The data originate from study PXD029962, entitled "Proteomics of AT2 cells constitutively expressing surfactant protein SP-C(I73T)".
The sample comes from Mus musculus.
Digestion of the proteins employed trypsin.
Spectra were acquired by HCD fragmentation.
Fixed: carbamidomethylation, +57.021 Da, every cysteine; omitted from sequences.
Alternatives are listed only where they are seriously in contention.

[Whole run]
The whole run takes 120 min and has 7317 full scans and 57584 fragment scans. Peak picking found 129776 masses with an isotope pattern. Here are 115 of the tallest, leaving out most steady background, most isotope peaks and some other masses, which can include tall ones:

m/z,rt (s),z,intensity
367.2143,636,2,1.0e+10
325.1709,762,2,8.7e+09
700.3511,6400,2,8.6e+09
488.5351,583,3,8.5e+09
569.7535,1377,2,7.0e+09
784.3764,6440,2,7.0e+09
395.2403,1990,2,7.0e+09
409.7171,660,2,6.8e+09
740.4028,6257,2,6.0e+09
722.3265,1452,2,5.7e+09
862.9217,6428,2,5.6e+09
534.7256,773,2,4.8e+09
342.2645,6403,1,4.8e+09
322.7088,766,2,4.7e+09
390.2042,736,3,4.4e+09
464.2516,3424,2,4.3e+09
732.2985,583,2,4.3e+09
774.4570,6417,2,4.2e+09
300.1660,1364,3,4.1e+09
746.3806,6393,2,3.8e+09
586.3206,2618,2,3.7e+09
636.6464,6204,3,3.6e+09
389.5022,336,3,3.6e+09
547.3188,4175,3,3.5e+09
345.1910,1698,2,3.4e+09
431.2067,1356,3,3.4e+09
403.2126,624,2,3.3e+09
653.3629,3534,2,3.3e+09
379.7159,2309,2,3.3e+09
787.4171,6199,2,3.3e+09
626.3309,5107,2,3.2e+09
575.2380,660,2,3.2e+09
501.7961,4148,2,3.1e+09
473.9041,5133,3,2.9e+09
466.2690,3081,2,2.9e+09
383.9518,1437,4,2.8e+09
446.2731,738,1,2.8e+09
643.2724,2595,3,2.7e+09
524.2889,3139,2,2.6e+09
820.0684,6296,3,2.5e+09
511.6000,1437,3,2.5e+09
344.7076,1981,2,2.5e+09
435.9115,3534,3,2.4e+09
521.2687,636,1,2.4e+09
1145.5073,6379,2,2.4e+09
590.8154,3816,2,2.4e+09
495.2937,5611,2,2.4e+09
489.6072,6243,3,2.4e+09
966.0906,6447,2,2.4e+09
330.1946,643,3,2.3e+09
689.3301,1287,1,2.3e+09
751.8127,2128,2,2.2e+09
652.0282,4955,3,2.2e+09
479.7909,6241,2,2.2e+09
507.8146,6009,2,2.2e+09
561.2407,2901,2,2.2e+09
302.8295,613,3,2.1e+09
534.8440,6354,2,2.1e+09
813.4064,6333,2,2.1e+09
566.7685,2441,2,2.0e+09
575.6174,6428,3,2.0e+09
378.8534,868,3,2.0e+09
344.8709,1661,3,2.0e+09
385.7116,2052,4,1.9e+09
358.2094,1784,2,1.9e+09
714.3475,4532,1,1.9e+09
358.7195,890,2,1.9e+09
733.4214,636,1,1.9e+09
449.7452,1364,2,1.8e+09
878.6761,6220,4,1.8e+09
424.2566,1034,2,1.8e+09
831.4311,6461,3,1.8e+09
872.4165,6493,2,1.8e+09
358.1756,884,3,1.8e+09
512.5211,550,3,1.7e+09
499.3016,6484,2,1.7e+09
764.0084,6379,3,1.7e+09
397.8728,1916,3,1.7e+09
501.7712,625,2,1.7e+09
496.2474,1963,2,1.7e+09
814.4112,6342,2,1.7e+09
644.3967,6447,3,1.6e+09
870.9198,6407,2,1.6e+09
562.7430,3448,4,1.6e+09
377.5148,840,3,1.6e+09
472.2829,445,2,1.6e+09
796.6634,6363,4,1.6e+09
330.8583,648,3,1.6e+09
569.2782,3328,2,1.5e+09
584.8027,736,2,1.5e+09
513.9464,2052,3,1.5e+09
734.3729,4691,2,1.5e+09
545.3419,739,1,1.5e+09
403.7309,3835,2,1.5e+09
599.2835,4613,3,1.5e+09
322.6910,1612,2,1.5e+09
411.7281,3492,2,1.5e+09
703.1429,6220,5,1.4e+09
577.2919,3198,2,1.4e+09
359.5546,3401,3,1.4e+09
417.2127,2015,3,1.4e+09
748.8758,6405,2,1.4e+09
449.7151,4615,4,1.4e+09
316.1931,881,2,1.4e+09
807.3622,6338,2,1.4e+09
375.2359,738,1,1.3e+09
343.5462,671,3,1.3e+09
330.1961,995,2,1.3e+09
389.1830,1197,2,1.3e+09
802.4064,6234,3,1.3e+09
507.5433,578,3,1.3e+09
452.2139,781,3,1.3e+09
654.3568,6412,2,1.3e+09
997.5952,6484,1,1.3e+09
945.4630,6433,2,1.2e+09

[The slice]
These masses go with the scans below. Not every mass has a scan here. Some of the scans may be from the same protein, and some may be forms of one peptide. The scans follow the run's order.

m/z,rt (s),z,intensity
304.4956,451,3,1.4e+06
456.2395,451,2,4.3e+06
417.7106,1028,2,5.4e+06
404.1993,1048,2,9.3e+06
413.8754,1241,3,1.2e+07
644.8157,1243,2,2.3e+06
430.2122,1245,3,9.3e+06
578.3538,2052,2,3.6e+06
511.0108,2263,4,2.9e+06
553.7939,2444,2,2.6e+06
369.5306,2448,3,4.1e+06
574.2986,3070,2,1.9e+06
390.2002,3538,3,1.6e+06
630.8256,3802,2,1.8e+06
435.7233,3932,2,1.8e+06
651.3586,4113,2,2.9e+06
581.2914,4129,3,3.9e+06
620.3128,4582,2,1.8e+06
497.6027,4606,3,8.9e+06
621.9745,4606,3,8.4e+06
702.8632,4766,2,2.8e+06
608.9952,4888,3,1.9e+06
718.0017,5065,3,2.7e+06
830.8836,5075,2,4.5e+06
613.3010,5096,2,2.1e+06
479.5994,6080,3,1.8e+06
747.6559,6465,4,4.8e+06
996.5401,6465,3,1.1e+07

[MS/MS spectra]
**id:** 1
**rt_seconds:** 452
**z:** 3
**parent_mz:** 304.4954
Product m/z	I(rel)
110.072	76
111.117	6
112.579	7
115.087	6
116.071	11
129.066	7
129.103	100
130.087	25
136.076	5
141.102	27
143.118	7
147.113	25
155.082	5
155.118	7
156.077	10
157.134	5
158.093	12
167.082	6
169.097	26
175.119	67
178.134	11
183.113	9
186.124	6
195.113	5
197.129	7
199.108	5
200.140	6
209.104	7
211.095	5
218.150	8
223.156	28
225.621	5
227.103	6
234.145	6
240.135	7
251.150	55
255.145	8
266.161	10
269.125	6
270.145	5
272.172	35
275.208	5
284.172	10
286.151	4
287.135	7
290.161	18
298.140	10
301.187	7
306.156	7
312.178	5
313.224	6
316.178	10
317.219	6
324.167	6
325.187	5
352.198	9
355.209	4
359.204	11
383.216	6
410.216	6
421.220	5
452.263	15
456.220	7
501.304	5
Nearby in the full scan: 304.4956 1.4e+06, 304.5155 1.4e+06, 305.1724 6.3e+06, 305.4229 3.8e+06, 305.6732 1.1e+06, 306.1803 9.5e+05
Sequence: HLTSNSPR [confident, 99%]
Ions assigned:
m/z 175.119: y1
m/z 272.172: y2
m/z 359.204: y3
m/z 251.150: b2
m/z 352.198: b3
m/z 158.093: y1-NH3
m/z 255.145: y2-NH3
m/z 456.220: y4-NH3
m/z 421.220: b4-H2O
m/z 223.156: a2
m/z 110.072: H immonium

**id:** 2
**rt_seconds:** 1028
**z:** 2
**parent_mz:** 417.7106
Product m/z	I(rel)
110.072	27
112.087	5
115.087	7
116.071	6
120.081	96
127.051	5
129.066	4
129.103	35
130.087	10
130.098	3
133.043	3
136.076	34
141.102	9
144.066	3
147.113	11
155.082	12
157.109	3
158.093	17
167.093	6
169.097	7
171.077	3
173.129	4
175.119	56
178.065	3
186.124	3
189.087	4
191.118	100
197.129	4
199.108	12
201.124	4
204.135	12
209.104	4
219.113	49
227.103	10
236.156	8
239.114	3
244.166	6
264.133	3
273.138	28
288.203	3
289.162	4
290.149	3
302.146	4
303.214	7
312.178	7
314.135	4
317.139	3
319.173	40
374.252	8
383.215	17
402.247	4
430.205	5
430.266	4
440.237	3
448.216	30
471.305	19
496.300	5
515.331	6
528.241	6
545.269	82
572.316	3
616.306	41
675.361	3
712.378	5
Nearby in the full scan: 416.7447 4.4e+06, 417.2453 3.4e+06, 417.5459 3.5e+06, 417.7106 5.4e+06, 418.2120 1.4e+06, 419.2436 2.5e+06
Sequence: AFAPESGR [confident, 99%]
Ions assigned:
m/z 175.119: y1
m/z 319.173: y3
m/z 448.216: y4
m/z 545.269: y5
m/z 273.138: y5 2+
m/z 616.306: y6
m/z 219.113: b2
m/z 290.149: b3
m/z 157.109: y1-H2O
m/z 158.093: y1-NH3
m/z 302.146: y3-NH3
m/z 430.205: y4-H2O
m/z 528.241: y5-NH3
m/z 264.133: y5-H2O 2+
m/z 191.118: a2
m/z 141.102: internal AP-CO
m/z 169.097: internal AP
m/z 199.108: internal PE-CO
m/z 227.103: internal PE
m/z 314.135: internal PES
m/z 112.087: R-NH3 immonium
m/z 120.081: F immonium

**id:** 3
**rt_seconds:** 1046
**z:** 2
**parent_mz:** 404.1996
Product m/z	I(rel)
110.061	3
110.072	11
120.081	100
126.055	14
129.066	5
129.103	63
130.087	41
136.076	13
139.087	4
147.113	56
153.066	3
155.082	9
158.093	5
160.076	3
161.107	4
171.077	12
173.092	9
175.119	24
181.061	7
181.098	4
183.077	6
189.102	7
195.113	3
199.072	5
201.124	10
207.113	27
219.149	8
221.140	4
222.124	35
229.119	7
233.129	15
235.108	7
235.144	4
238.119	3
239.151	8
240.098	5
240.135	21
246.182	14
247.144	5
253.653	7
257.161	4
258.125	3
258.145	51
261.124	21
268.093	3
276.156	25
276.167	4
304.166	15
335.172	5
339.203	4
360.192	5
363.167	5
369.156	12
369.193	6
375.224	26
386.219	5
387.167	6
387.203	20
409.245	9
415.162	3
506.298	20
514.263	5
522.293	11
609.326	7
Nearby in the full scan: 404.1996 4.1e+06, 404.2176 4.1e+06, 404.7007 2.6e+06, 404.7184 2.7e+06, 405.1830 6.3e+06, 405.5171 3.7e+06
Sequence: ES(-h2o)SFVEK [possible, 50%]; else E(-h2o)SSFVEK [unlikely, 35%]
These differ only in where the modification sits.
Ions assigned for the leading candidate:
m/z 147.113: y1
m/z 276.156: y2
m/z 375.224: y3
m/z 522.293: y4
m/z 609.326: y5
m/z 199.072: b2
m/z 129.103: y1-H2O
m/z 130.087: y1-NH3
m/z 258.145: y2-H2O
m/z 181.061: b2-H2O
m/z 268.093: b3-H2O
m/z 415.162: b4-H2O
m/z 171.077: a2
m/z 120.081: F immonium

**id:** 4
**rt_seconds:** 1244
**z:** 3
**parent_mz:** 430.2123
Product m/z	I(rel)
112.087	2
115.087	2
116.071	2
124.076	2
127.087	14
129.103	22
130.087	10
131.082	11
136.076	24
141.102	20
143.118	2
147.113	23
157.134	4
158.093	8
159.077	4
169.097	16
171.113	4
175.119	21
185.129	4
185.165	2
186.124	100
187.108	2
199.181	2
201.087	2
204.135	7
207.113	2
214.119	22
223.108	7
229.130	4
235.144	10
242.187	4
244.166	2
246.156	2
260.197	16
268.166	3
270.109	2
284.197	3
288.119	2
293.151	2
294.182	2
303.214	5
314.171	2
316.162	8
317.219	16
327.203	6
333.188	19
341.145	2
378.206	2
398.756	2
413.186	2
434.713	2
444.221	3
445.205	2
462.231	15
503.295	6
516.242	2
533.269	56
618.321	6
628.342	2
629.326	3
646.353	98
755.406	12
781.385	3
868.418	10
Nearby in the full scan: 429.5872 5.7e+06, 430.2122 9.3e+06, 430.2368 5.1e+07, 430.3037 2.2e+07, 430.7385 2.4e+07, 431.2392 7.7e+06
Sequence: SAYVSYDAEKR [probable, 90%]
Ions assigned:
m/z 175.119: y1
m/z 303.214: y2
m/z 503.295: y4
m/z 618.321: y5
m/z 781.385: y6
m/z 868.418: y7
m/z 434.713: y7 2+
m/z 159.077: b2
m/z 158.093: y1-NH3
m/z 131.082: a2
m/z 112.087: R-NH3 immonium
m/z 136.076: Y immonium
Apparently also in the isolation window: NVLAESAR, charge 2, m/z 430.24; its peaks: b2 214.119, y2 246.156, b3 327.203, y3 333.188, y4 462.231, y5 533.269, y6 646.353

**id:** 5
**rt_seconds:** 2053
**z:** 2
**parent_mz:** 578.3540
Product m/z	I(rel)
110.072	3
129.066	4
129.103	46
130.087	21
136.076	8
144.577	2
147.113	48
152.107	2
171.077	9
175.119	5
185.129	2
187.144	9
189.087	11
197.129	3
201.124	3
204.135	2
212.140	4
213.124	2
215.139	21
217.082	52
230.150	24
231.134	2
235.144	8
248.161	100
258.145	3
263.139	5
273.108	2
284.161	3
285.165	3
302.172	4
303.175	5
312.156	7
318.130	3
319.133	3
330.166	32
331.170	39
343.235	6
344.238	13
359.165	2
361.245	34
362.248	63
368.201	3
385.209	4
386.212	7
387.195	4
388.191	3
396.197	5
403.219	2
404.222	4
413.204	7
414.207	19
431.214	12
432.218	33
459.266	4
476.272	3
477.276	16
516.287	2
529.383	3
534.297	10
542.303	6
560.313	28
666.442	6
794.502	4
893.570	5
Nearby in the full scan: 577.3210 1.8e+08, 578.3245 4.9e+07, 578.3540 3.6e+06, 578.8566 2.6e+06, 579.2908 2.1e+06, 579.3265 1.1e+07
Sequence: VYVQHLLKR [probable, 90%]
Ions assigned:
m/z 175.119: y1
m/z 529.383: y4
m/z 666.442: y5
m/z 794.502: y6
m/z 893.570: y7
m/z 263.139: b2
m/z 235.144: a2
m/z 110.072: H immonium
m/z 136.076: Y immonium

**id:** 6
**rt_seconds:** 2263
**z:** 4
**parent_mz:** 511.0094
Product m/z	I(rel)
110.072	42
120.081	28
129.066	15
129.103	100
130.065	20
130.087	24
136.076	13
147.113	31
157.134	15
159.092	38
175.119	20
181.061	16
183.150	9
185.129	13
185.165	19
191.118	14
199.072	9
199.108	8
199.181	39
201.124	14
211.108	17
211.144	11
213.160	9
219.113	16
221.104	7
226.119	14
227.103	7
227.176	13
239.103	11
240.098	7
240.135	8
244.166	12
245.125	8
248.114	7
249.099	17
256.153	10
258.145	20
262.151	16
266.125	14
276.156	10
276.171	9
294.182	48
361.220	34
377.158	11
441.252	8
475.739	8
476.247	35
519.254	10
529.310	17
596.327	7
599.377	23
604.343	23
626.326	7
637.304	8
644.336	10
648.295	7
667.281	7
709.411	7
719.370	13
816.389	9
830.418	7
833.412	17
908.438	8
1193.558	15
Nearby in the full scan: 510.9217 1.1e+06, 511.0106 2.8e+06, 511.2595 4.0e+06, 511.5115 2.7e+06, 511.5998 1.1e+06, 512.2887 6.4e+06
Sequence: ILVEQHQSSWNDKDVSR [confident, 99%]
Ions assigned:
m/z 175.119: y1
m/z 262.151: y2
m/z 361.220: y3
m/z 476.247: y4
m/z 604.343: y5
m/z 719.370: y6
m/z 833.412: y7
m/z 1193.558: y10
m/z 227.176: b2
m/z 245.125: y2-NH3
m/z 816.389: y7-NH3
m/z 199.181: a2
m/z 110.072: H immonium
m/z 159.092: W immonium

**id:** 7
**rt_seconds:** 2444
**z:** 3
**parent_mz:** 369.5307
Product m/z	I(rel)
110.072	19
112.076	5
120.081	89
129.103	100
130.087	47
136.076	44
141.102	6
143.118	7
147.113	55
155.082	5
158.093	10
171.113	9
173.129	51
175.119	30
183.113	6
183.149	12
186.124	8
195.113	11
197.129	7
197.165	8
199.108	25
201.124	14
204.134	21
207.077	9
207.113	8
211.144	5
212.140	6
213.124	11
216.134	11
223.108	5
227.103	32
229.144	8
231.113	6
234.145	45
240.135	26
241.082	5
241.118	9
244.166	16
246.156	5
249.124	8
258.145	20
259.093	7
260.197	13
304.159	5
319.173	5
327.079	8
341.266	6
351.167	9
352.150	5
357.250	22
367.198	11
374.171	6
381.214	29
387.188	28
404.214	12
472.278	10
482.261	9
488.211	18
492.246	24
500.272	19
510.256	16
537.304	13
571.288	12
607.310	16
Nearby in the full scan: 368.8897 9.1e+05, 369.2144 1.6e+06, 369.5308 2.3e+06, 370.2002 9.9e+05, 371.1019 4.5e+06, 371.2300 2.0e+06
Sequence: KEEIPEFSK [confident, 99%]
Ions assigned:
m/z 147.113: y1
m/z 234.145: y2
m/z 381.214: y3
m/z 510.256: y4
m/z 607.310: y5
m/z 304.159: y5 2+
m/z 258.145: b2
m/z 387.188: b3
m/z 500.272: b4
m/z 129.103: y1-H2O
m/z 130.087: y1-NH3
m/z 216.134: y2-H2O
m/z 492.246: y4-H2O
m/z 240.135: b2-H2O
m/z 241.118: b2-NH3
m/z 482.261: b4-H2O
m/z 472.278: a4
m/z 374.171: internal PEF
m/z 120.081: F immonium

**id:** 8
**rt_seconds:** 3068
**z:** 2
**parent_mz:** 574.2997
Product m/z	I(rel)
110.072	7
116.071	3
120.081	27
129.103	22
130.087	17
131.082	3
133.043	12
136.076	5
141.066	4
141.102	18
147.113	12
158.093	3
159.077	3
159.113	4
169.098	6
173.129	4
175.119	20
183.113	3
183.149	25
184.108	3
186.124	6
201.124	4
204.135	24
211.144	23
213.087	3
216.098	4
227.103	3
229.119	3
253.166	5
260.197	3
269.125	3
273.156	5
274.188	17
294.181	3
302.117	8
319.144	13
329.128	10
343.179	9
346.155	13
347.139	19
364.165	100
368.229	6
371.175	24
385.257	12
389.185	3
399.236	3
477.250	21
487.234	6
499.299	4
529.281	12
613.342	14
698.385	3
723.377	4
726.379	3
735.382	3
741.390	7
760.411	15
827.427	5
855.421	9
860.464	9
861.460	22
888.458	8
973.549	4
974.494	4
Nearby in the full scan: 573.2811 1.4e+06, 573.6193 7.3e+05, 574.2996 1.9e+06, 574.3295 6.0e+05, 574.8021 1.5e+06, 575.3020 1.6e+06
Sequence: ASQTFNNPLR [confident, 99%]
Ions assigned:
m/z 175.119: y1
m/z 385.257: y3
m/z 499.299: y4
m/z 613.342: y5
m/z 760.411: y6
m/z 861.460: y7
m/z 159.077: b2
m/z 158.093: y1-NH3
m/z 368.229: y3-NH3
m/z 141.066: b2-H2O
m/z 269.125: b3-H2O
m/z 131.082: a2
m/z 120.081: F immonium

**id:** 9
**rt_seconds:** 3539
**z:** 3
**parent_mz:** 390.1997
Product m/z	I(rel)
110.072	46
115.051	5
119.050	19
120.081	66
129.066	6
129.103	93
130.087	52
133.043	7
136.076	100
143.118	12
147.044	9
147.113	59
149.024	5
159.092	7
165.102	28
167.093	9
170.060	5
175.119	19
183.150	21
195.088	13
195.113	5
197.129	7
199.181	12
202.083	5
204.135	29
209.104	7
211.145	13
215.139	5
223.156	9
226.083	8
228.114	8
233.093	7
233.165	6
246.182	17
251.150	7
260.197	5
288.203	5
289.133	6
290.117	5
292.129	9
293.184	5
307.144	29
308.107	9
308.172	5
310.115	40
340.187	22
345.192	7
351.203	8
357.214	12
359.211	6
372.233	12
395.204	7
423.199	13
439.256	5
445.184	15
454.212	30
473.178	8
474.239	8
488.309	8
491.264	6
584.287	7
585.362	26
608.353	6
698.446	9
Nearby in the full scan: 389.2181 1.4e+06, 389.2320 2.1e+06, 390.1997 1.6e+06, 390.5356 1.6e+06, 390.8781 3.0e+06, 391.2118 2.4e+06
Sequence: KMVDQLFCK [confident, 99%]
Ions assigned:
m/z 147.113: y1
m/z 307.144: y2
m/z 454.212: y3
m/z 359.211: b3
m/z 474.239: b4
m/z 129.103: y1-H2O
m/z 130.087: y1-NH3
m/z 289.133: y2-H2O
m/z 290.117: y2-NH3
m/z 584.287: b5-H2O
m/z 120.081: F immonium
m/z 133.043: C(cam) immonium

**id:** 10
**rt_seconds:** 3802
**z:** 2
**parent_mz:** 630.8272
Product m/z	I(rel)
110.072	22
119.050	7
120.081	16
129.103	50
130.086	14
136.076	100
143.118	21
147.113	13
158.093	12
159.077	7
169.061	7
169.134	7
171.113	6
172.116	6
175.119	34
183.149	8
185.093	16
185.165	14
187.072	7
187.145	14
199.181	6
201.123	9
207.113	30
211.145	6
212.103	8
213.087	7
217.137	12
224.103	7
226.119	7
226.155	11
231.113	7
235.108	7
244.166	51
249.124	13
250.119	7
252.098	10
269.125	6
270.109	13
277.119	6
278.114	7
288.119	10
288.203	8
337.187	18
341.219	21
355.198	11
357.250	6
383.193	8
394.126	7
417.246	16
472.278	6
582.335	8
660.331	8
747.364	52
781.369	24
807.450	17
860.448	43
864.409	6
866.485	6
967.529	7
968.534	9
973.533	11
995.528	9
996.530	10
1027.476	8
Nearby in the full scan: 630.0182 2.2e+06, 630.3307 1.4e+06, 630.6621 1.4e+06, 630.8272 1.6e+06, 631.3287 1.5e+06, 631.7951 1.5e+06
Sequence: EGTILSQDELR [confident, 99%]
Ions assigned:
m/z 175.119: y1
m/z 288.203: y2
m/z 417.246: y3
m/z 660.331: y5
m/z 747.364: y6
m/z 860.448: y7
m/z 973.533: y8
m/z 187.072: b2
m/z 288.119: b3
m/z 158.093: y1-NH3
m/z 169.061: b2-H2O
m/z 270.109: b3-H2O
m/z 383.193: b4-H2O
m/z 159.077: a2

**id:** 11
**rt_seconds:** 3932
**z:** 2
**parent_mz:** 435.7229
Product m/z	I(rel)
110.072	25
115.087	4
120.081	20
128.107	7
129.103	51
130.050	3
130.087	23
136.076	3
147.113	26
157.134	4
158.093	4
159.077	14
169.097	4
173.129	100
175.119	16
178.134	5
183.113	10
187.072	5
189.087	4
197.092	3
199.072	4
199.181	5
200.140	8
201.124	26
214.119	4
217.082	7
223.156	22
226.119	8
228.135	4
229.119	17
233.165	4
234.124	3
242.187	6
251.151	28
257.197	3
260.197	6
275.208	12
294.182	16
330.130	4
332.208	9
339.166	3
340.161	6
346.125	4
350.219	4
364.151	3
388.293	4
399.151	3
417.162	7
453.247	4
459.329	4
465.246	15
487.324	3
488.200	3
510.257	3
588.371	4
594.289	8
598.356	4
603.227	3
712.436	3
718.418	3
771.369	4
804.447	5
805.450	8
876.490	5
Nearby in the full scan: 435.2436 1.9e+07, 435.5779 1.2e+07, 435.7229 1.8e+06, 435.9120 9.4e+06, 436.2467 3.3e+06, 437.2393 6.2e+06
Sequence: VNFTDFK [confident, 98%]
Ions assigned:
m/z 147.113: y1
m/z 294.182: y2
m/z 510.257: y4
m/z 771.369: y6
m/z 214.119: b2
m/z 129.103: y1-H2O
m/z 130.087: y1-NH3
m/z 197.092: b2-NH3
m/z 120.081: F immonium

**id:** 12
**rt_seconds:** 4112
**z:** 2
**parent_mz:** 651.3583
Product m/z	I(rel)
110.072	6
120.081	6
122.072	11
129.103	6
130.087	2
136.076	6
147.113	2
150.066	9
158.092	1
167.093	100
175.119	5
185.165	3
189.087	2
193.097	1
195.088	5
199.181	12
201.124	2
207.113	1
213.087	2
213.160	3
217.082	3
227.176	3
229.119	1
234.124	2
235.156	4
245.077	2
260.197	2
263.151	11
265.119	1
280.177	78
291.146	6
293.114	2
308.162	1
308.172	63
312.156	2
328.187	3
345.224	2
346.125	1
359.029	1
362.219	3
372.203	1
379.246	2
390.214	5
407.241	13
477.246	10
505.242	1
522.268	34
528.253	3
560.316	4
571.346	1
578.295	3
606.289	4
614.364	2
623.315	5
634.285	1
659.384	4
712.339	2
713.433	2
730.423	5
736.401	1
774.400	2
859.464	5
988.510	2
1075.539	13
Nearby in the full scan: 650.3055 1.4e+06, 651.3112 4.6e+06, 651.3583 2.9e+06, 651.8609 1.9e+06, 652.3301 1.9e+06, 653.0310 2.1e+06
Sequence: LISEEAVTNGLR [probable, 90%]
Ions assigned:
m/z 175.119: y1
m/z 345.224: y3
m/z 560.316: y5
m/z 659.384: y6
m/z 730.423: y7
m/z 859.464: y8
m/z 988.510: y9
m/z 1075.539: y10
m/z 227.176: b2
m/z 158.092: y1-NH3
m/z 199.181: a2

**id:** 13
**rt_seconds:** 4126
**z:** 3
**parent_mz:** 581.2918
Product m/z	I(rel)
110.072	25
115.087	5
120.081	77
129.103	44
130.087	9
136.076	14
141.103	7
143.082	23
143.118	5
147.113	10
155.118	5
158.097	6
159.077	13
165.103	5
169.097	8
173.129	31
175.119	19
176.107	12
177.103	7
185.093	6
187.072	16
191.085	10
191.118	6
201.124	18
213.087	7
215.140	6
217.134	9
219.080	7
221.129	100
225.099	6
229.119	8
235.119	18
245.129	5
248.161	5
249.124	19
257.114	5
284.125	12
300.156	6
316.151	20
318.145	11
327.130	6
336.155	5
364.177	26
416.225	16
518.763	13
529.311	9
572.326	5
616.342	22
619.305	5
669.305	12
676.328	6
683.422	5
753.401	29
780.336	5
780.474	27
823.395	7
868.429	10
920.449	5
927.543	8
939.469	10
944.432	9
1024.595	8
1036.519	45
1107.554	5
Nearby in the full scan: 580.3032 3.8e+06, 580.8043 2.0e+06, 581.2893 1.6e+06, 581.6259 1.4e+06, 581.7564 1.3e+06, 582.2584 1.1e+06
Sequence: TFSLDAAPADHSLGPSR [confident, 99%]
Ions assigned:
m/z 175.119: y1
m/z 416.225: y4
m/z 529.311: y5
m/z 616.342: y6
m/z 753.401: y7
m/z 868.429: y8
m/z 939.469: y9
m/z 1036.519: y10
m/z 518.763: y10 2+
m/z 1107.554: y11
m/z 249.124: b2
m/z 336.155: b3
m/z 318.145: b3-H2O
m/z 221.129: a2
m/z 115.087: internal AA-CO
m/z 141.103: internal AP-CO
m/z 143.082: internal AA
m/z 159.077: internal DA-CO
m/z 169.097: internal AP
m/z 173.129: internal SL-CO
m/z 185.093: internal PS
m/z 187.072: internal DA
m/z 201.124: internal SL
m/z 225.099: internal HS
m/z 229.119: internal LD
m/z 284.125: internal PAD
m/z 300.156: internal LDA
m/z 316.151: internal SLD
m/z 110.072: H immonium
m/z 120.081: F immonium

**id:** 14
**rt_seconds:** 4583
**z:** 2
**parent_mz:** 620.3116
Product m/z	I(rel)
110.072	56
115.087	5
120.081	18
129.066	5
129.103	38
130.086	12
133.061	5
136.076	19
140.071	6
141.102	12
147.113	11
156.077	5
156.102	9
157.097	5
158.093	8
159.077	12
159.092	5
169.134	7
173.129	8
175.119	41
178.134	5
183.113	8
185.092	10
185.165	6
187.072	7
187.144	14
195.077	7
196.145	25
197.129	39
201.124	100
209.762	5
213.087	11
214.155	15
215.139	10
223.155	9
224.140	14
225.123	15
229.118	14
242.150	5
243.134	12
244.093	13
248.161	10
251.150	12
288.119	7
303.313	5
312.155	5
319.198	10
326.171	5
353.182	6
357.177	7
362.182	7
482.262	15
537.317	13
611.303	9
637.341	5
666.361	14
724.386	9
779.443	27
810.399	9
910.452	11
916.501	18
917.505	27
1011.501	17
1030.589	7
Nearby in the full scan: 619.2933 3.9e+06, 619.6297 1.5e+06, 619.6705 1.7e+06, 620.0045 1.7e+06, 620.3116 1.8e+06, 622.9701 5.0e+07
Sequence: DITGELEYATK [confident, 99%]
Ions assigned:
m/z 147.113: y1
m/z 248.161: y2
m/z 319.198: y3
m/z 482.262: y4
m/z 611.303: y5
m/z 724.386: y6
m/z 910.452: y8
m/z 1011.501: y9
m/z 229.118: b2
m/z 129.103: y1-H2O
m/z 130.086: y1-NH3
m/z 312.155: b3-H2O
m/z 201.124: a2
m/z 288.119: internal TGE
m/z 136.076: Y immonium

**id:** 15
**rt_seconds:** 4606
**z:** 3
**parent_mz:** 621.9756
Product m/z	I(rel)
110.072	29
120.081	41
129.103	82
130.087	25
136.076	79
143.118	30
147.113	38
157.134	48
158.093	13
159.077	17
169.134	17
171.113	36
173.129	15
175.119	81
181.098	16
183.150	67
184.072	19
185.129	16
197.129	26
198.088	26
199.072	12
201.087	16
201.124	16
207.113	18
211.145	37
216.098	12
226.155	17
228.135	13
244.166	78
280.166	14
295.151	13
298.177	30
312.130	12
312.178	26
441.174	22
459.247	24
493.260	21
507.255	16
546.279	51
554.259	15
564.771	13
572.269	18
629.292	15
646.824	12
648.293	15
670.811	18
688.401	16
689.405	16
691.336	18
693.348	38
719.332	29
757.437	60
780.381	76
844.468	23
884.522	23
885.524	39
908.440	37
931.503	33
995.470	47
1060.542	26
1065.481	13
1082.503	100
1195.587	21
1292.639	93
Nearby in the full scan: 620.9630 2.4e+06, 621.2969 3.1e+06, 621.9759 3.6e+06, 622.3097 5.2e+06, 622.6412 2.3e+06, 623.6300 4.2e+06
Sequence: LGGGSAEPLSSQSFSFHR [confident, 99%]
Ions assigned:
m/z 175.119: y1
m/z 312.178: y2
m/z 459.247: y3
m/z 546.279: y4
m/z 693.348: y5
m/z 780.381: y6
m/z 908.440: y7
m/z 995.470: y8
m/z 1082.503: y9
m/z 1195.587: y10
m/z 1292.639: y11
m/z 646.824: y11 2+
m/z 171.113: b2
m/z 228.135: b3
m/z 572.269: b7
m/z 158.093: y1-NH3
m/z 295.151: y2-NH3
m/z 1065.481: y9-NH3
m/z 554.259: b7-H2O
m/z 143.118: a2
m/z 159.077: internal SA
m/z 173.129: internal LS-CO
m/z 183.150: internal PL-CO
m/z 198.088: internal SQ-H2O
m/z 201.087: internal AE
m/z 201.124: internal LS
m/z 211.145: internal PL
m/z 216.098: internal SQ
m/z 280.166: internal PLS-H2O
m/z 298.177: internal PLS
m/z 110.072: H immonium
m/z 120.081: F immonium

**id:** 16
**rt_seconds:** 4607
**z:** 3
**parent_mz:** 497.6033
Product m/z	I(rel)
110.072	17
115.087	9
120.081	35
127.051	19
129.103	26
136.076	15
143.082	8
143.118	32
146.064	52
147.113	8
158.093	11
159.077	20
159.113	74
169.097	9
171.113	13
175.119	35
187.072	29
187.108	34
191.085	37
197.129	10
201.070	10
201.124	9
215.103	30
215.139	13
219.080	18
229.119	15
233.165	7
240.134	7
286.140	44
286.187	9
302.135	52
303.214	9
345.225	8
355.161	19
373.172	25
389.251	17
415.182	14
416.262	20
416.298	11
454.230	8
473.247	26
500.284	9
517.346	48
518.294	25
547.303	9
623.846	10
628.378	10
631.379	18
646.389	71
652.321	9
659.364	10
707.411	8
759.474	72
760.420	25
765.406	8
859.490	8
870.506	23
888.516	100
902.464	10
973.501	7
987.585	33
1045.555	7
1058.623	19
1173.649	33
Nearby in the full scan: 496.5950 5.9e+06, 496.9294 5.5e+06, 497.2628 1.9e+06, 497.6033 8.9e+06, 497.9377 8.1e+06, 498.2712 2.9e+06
Sequence: MSVDAVEIETLRK [confident, 99%]
Ions assigned:
m/z 147.113: y1
m/z 303.214: y2
m/z 416.298: y3
m/z 517.346: y4
m/z 646.389: y5
m/z 759.474: y6
m/z 888.516: y7
m/z 987.585: y8
m/z 1058.623: y9
m/z 1173.649: y10
m/z 219.080: b2
m/z 129.103: y1-H2O
m/z 286.187: y2-NH3
m/z 628.378: y5-H2O
m/z 870.506: y7-H2O
m/z 201.070: b2-H2O
m/z 191.085: a2
m/z 286.140: internal VDA
m/z 302.135: internal SVD
m/z 373.172: internal SVDA
m/z 415.182: internal DAVE
m/z 500.284: internal ETLR

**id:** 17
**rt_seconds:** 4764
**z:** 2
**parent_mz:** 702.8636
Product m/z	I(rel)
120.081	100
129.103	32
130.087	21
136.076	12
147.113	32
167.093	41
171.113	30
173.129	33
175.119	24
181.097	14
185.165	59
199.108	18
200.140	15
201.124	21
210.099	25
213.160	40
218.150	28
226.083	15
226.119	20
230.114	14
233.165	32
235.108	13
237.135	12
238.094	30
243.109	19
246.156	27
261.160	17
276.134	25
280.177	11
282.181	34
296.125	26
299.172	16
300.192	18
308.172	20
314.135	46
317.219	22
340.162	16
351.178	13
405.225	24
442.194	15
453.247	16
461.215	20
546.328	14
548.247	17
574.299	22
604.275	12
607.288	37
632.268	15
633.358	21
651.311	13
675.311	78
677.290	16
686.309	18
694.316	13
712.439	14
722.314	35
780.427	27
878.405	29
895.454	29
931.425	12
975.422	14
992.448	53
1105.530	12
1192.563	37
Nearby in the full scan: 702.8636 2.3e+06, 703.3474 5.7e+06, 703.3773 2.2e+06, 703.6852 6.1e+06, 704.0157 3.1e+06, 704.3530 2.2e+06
Sequence: VLSINGVDMTEAR [confident, 99%]
Ions assigned:
m/z 175.119: y1
m/z 246.156: y2
m/z 607.288: y5
m/z 722.314: y6
m/z 878.405: y8
m/z 992.448: y9
m/z 1105.530: y10
m/z 1192.563: y11
m/z 213.160: b2
m/z 300.192: b3
m/z 975.422: y9-NH3
m/z 282.181: b3-H2O
m/z 780.427: b8-H2O
m/z 185.165: a2

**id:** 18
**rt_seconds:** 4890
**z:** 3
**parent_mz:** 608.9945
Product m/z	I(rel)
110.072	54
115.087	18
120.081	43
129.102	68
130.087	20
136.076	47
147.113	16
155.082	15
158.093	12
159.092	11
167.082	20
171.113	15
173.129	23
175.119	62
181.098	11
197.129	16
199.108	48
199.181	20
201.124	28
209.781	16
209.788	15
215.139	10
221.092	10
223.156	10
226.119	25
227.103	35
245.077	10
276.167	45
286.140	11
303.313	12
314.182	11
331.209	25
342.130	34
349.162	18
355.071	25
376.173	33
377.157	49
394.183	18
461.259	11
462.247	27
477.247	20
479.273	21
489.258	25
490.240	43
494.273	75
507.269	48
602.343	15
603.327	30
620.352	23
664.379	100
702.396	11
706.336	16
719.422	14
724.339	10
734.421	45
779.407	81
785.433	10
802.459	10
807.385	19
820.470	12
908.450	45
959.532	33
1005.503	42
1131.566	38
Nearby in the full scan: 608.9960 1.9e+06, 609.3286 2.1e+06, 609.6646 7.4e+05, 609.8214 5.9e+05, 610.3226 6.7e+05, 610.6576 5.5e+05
Sequence: QGAHIIVTPEDGIYGVR [confident, 99%]
Ions assigned:
m/z 175.119: y1
m/z 331.209: y3
m/z 494.273: y4
m/z 664.379: y6
m/z 779.407: y7
m/z 908.450: y8
m/z 1005.503: y9
m/z 394.183: b4
m/z 507.269: b5
m/z 620.352: b6
m/z 719.422: b7
m/z 820.470: b8
m/z 314.182: y3-NH3
m/z 477.247: y4-NH3
m/z 376.173: b4-H2O
m/z 377.157: b4-NH3
m/z 489.258: b5-H2O
m/z 490.240: b5-NH3
m/z 602.343: b6-H2O
m/z 702.396: b7-NH3
m/z 802.459: b8-H2O
m/z 158.093: a2
m/z 479.273: a5
m/z 171.113: internal GI
m/z 173.129: internal VT-CO
m/z 181.098: internal TP-H2O
m/z 199.108: internal TP
m/z 201.124: internal VT
m/z 221.092: internal YG
m/z 227.103: internal PE
m/z 245.077: internal ED
m/z 286.140: internal DGI
m/z 342.130: internal PED
m/z 110.072: H immonium
m/z 136.076: Y immonium

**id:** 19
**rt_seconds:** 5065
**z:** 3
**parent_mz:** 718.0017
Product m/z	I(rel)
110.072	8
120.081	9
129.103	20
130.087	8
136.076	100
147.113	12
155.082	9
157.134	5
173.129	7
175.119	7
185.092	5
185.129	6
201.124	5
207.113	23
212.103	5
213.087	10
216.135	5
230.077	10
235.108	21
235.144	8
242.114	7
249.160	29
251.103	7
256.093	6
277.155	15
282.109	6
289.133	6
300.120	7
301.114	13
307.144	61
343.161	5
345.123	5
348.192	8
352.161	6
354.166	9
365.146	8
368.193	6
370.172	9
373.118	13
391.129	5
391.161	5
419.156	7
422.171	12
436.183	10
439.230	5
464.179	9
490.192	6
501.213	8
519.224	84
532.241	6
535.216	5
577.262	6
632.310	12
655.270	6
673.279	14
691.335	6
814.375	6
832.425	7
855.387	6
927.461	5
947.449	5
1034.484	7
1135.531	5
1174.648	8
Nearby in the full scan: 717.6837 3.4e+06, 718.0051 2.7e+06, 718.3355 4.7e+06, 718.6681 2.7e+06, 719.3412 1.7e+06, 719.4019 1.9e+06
Sequence: GGDYALAPGSQTSDLSLPDCK [confident, 98%]
Ions assigned:
m/z 147.113: y1
m/z 307.144: y2
m/z 422.171: y3
m/z 519.224: y4
m/z 632.310: y5
m/z 832.425: y7
m/z 947.449: y8
m/z 1034.484: y9
m/z 1135.531: y10
m/z 230.077: b3
m/z 464.179: b5
m/z 577.262: b6
m/z 129.103: y1-H2O
m/z 130.087: y1-NH3
m/z 289.133: y2-H2O
m/z 501.213: y4-H2O
m/z 436.183: a5
m/z 155.082: internal PG
m/z 157.134: internal AL-CO
m/z 173.129: internal LS-CO
m/z 185.092: internal PD-CO
m/z 185.129: internal AL
m/z 201.124: internal LS
m/z 207.113: internal YA-CO
m/z 213.087: internal PD
m/z 235.108: internal YA
m/z 242.114: internal PGS
m/z 348.192: internal YAL
m/z 370.172: internal PGSQ
m/z 373.118: internal PDC
m/z 136.076: Y immonium

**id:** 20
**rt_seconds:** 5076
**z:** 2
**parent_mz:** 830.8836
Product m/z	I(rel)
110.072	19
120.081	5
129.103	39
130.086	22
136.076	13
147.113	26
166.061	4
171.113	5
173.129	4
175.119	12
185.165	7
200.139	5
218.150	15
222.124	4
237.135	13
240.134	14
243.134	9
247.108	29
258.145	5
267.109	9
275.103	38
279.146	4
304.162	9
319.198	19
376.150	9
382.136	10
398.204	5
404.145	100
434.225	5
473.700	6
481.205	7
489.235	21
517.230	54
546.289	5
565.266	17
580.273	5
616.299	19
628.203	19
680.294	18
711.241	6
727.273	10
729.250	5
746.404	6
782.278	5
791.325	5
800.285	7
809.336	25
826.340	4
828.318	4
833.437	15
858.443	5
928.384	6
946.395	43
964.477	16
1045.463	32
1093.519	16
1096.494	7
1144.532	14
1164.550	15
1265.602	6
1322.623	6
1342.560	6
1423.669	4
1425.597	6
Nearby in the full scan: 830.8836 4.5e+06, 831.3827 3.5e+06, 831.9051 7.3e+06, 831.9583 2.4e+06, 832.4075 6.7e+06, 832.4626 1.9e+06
Sequence: (pyro)-QYELVVHEDMDTAK [confident, 99%]
Ions assigned:
m/z 147.113: y1
m/z 218.150: y2
m/z 319.198: y3
m/z 434.225: y4
m/z 565.266: y5
m/z 680.294: y6
m/z 809.336: y7
m/z 946.395: y8
m/z 473.700: y8 2+
m/z 1045.463: y9
m/z 1144.532: y10
m/z 275.103: b2
m/z 404.145: b3
m/z 517.230: b4
m/z 616.299: b5
m/z 1096.494: b9
m/z 1342.560: b11
m/z 129.103: y1-H2O
m/z 130.086: y1-NH3
m/z 200.139: y2-H2O
m/z 791.325: y7-H2O
m/z 928.384: y8-H2O
m/z 1425.597: b12-H2O
m/z 247.108: a2
m/z 376.150: a3
m/z 489.235: a4
m/z 237.135: internal VH
m/z 243.134: internal EL
m/z 267.109: internal HE
m/z 382.136: internal HED
m/z 481.205: internal VHED
m/z 110.072: H immonium
m/z 136.076: Y immonium

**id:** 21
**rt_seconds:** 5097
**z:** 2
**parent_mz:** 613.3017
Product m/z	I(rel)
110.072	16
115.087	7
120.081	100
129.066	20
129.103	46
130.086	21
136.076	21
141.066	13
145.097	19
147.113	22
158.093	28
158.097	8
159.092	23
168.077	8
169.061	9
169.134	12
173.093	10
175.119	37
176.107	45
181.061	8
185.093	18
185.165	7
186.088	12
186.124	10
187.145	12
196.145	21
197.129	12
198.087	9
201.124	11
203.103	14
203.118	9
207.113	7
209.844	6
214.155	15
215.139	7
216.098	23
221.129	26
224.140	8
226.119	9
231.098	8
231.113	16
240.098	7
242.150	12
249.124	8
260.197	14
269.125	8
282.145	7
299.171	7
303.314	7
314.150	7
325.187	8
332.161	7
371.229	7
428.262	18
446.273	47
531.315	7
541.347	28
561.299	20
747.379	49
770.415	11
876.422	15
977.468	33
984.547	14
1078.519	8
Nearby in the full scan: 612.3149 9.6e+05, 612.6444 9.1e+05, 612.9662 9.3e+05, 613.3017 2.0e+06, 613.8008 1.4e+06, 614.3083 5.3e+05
Sequence: FTTEWDSLAR [probable, 90%]
Ions assigned:
m/z 175.119: y1
m/z 446.273: y4
m/z 561.299: y5
m/z 747.379: y6
m/z 876.422: y7
m/z 977.468: y8
m/z 1078.519: y9
m/z 249.124: b2
m/z 158.093: y1-NH3
m/z 428.262: y4-H2O
m/z 231.113: b2-H2O
m/z 332.161: b3-H2O
m/z 221.129: a2
m/z 185.093: internal TT-H2O
m/z 201.124: internal SL
m/z 203.103: internal TT
m/z 231.098: internal TE
m/z 120.081: F immonium
m/z 159.092: W immonium

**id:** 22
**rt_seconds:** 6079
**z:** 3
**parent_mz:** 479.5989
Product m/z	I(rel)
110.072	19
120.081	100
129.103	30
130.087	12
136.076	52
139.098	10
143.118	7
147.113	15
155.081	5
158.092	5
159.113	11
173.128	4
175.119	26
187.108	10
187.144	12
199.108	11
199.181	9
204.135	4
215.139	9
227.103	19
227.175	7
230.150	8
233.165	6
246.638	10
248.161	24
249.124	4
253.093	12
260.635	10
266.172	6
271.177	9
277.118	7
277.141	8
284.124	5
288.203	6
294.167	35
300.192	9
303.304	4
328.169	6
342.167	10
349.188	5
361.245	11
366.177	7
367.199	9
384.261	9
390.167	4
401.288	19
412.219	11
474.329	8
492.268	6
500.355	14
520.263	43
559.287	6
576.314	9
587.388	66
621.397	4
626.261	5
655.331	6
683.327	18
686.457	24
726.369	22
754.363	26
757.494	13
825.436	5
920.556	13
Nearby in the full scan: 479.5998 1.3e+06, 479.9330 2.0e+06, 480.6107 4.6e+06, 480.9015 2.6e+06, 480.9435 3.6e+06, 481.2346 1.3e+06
Sequence: KGPEFQEFLLTK [confident, 99%]
Ions assigned:
m/z 147.113: y1
m/z 248.161: y2
m/z 361.245: y3
m/z 474.329: y4
m/z 621.397: y5
m/z 412.219: b4
m/z 559.287: b5
m/z 129.103: y1-H2O
m/z 130.087: y1-NH3
m/z 230.150: y2-H2O
m/z 284.124: internal GPE
m/z 120.081: F immonium

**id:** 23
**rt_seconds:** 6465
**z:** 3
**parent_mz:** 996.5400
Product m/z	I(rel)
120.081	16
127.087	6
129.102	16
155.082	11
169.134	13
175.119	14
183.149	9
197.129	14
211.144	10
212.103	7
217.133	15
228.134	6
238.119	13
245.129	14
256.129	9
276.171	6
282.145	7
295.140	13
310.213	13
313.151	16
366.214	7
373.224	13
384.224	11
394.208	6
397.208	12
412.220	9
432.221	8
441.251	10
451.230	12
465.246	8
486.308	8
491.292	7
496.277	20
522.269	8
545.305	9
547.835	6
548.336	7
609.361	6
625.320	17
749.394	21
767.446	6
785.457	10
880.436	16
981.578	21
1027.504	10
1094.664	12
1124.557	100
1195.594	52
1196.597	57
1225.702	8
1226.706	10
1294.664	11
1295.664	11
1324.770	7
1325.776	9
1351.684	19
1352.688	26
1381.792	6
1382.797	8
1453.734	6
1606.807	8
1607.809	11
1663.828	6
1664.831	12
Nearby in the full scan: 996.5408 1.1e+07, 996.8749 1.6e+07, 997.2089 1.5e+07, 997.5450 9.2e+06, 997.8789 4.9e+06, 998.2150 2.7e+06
Sequence: LPFKPTTPVIMVGPGTGVAPFMGFIQER [confident, 99%]
Ions assigned:
m/z 175.119: y1
m/z 432.221: y3
m/z 545.305: y4
m/z 749.394: y6
m/z 880.436: y7
m/z 1027.504: y8
m/z 1124.557: y9
m/z 1195.594: y10
m/z 1294.664: y11
m/z 1351.684: y12
m/z 1606.807: y15
m/z 1663.828: y16
m/z 211.144: b2
m/z 486.308: b4
m/z 785.457: b7
m/z 981.578: b9
m/z 491.292: b9 2+
m/z 1094.664: b10
m/z 547.835: b10 2+
m/z 1225.702: b11
m/z 1324.770: b12
m/z 1381.792: b13
m/z 767.446: b7-H2O
m/z 384.224: b7-H2O 2+
m/z 183.149: a2
m/z 127.087: internal GP-CO
m/z 155.082: internal GP
m/z 169.134: internal PV-CO
m/z 197.129: internal PV
m/z 212.103: internal GPG
m/z 217.133: internal PF-CO
m/z 228.134: internal GVA
m/z 238.119: internal PGT-H2O
m/z 245.129: internal PF
m/z 256.129: internal PGT
m/z 276.171: internal FK
m/z 310.213: internal PVI
m/z 313.151: internal GPGT
m/z 373.224: internal PFK
m/z 397.208: internal PTTP
m/z 412.220: internal PGTGV
m/z 441.251: internal PVIM
m/z 496.277: internal PTTPV
m/z 609.361: internal PTTPVI
m/z 120.081: F immonium
m/z 548.336: b10 2+ isotope
m/z 1196.597: y10 isotope
m/z 1226.706: b11 isotope
m/z 1295.664: y11 isotope
m/z 1325.776: b12 isotope
m/z 1352.688: y12 isotope
m/z 1382.797: b13 isotope
m/z 1607.809: y15 isotope
m/z 1664.831: y16 isotope

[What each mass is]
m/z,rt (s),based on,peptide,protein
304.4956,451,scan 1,HLTSNSPR,Jup
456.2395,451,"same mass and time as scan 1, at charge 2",HLTSNSPR,Jup
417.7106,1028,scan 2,AFAPESGR,Cfap52
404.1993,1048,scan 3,ES(-h2o)SFVEK (site uncertain),Por
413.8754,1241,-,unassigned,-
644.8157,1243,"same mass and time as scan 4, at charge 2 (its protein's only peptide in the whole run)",SAYVSYDAEKR,Tmem106b (rests on one peptide)
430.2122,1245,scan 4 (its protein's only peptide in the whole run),SAYVSYDAEKR,Tmem106b (rests on one peptide)
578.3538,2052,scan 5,VYVQHLLKR,Por
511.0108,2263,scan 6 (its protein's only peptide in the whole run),ILVEQHQSSWNDKDVSR,Pex3 (rests on one peptide)
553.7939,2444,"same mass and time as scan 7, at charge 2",KEEIPEFSK,Por
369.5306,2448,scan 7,KEEIPEFSK,Por
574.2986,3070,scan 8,ASQTFNNPLR,Dnai1
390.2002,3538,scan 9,KMVDQLFCK,Gtf2i
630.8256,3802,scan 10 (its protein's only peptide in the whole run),EGTILSQDELR,Drc7 (rests on one peptide)
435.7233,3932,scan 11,VNFTDFK,Cfap52
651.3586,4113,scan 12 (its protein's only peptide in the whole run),LISEEAVTNGLR,Vangl1 (rests on one peptide)
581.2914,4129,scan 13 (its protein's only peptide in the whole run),TFSLDAAPADHSLGPSR,Rtkn (rests on one peptide)
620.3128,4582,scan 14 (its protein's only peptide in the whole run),DITGELEYATK,Pithd1 (rests on one peptide)
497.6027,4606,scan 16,MSVDAVEIETLRK,Gtf2i
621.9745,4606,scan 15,LGGGSAEPLSSQSFSFHR,Sntb1
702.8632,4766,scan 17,VLSINGVDMTEAR,Scrib
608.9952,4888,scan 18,QGAHIIVTPEDGIYGVR,Vnn1
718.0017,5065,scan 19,GGDYALAPGSQTSDLSLPDCK,H2-K1
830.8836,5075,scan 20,(pyro)-QYELVVHEDMDTAK,Por
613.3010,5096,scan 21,FTTEWDSLAR,Syne1
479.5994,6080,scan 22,KGPEFQEFLLTK,Rap1gap
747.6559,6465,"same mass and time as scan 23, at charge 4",LPFKPTTPVIMVGPGTGVAPFMGFIQER,Por
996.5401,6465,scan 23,LPFKPTTPVIMVGPGTGVAPFMGFIQER,Por

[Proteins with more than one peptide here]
- Scans 2 and 11: 2 peptides of Cilia- and flagella-associated protein 52 (Cfap52, Q5F201). These scans cover residues 317-323 and 400-407 of its 620 residues.
- Scans 3, 5, 7, 20 and 23: 5 peptides of NADPH--cytochrome P450 reductase (Por, P37040). These scans cover residues 48-56, 66-72, 244-257, 520-547 and 603-611 of its 678 residues.
- Scans 9 and 16: 2 peptides of General transcription factor II-I (Gtf2i, Q9ESZ8). These scans cover residues 102-114 and 468-476 of its 998 residues.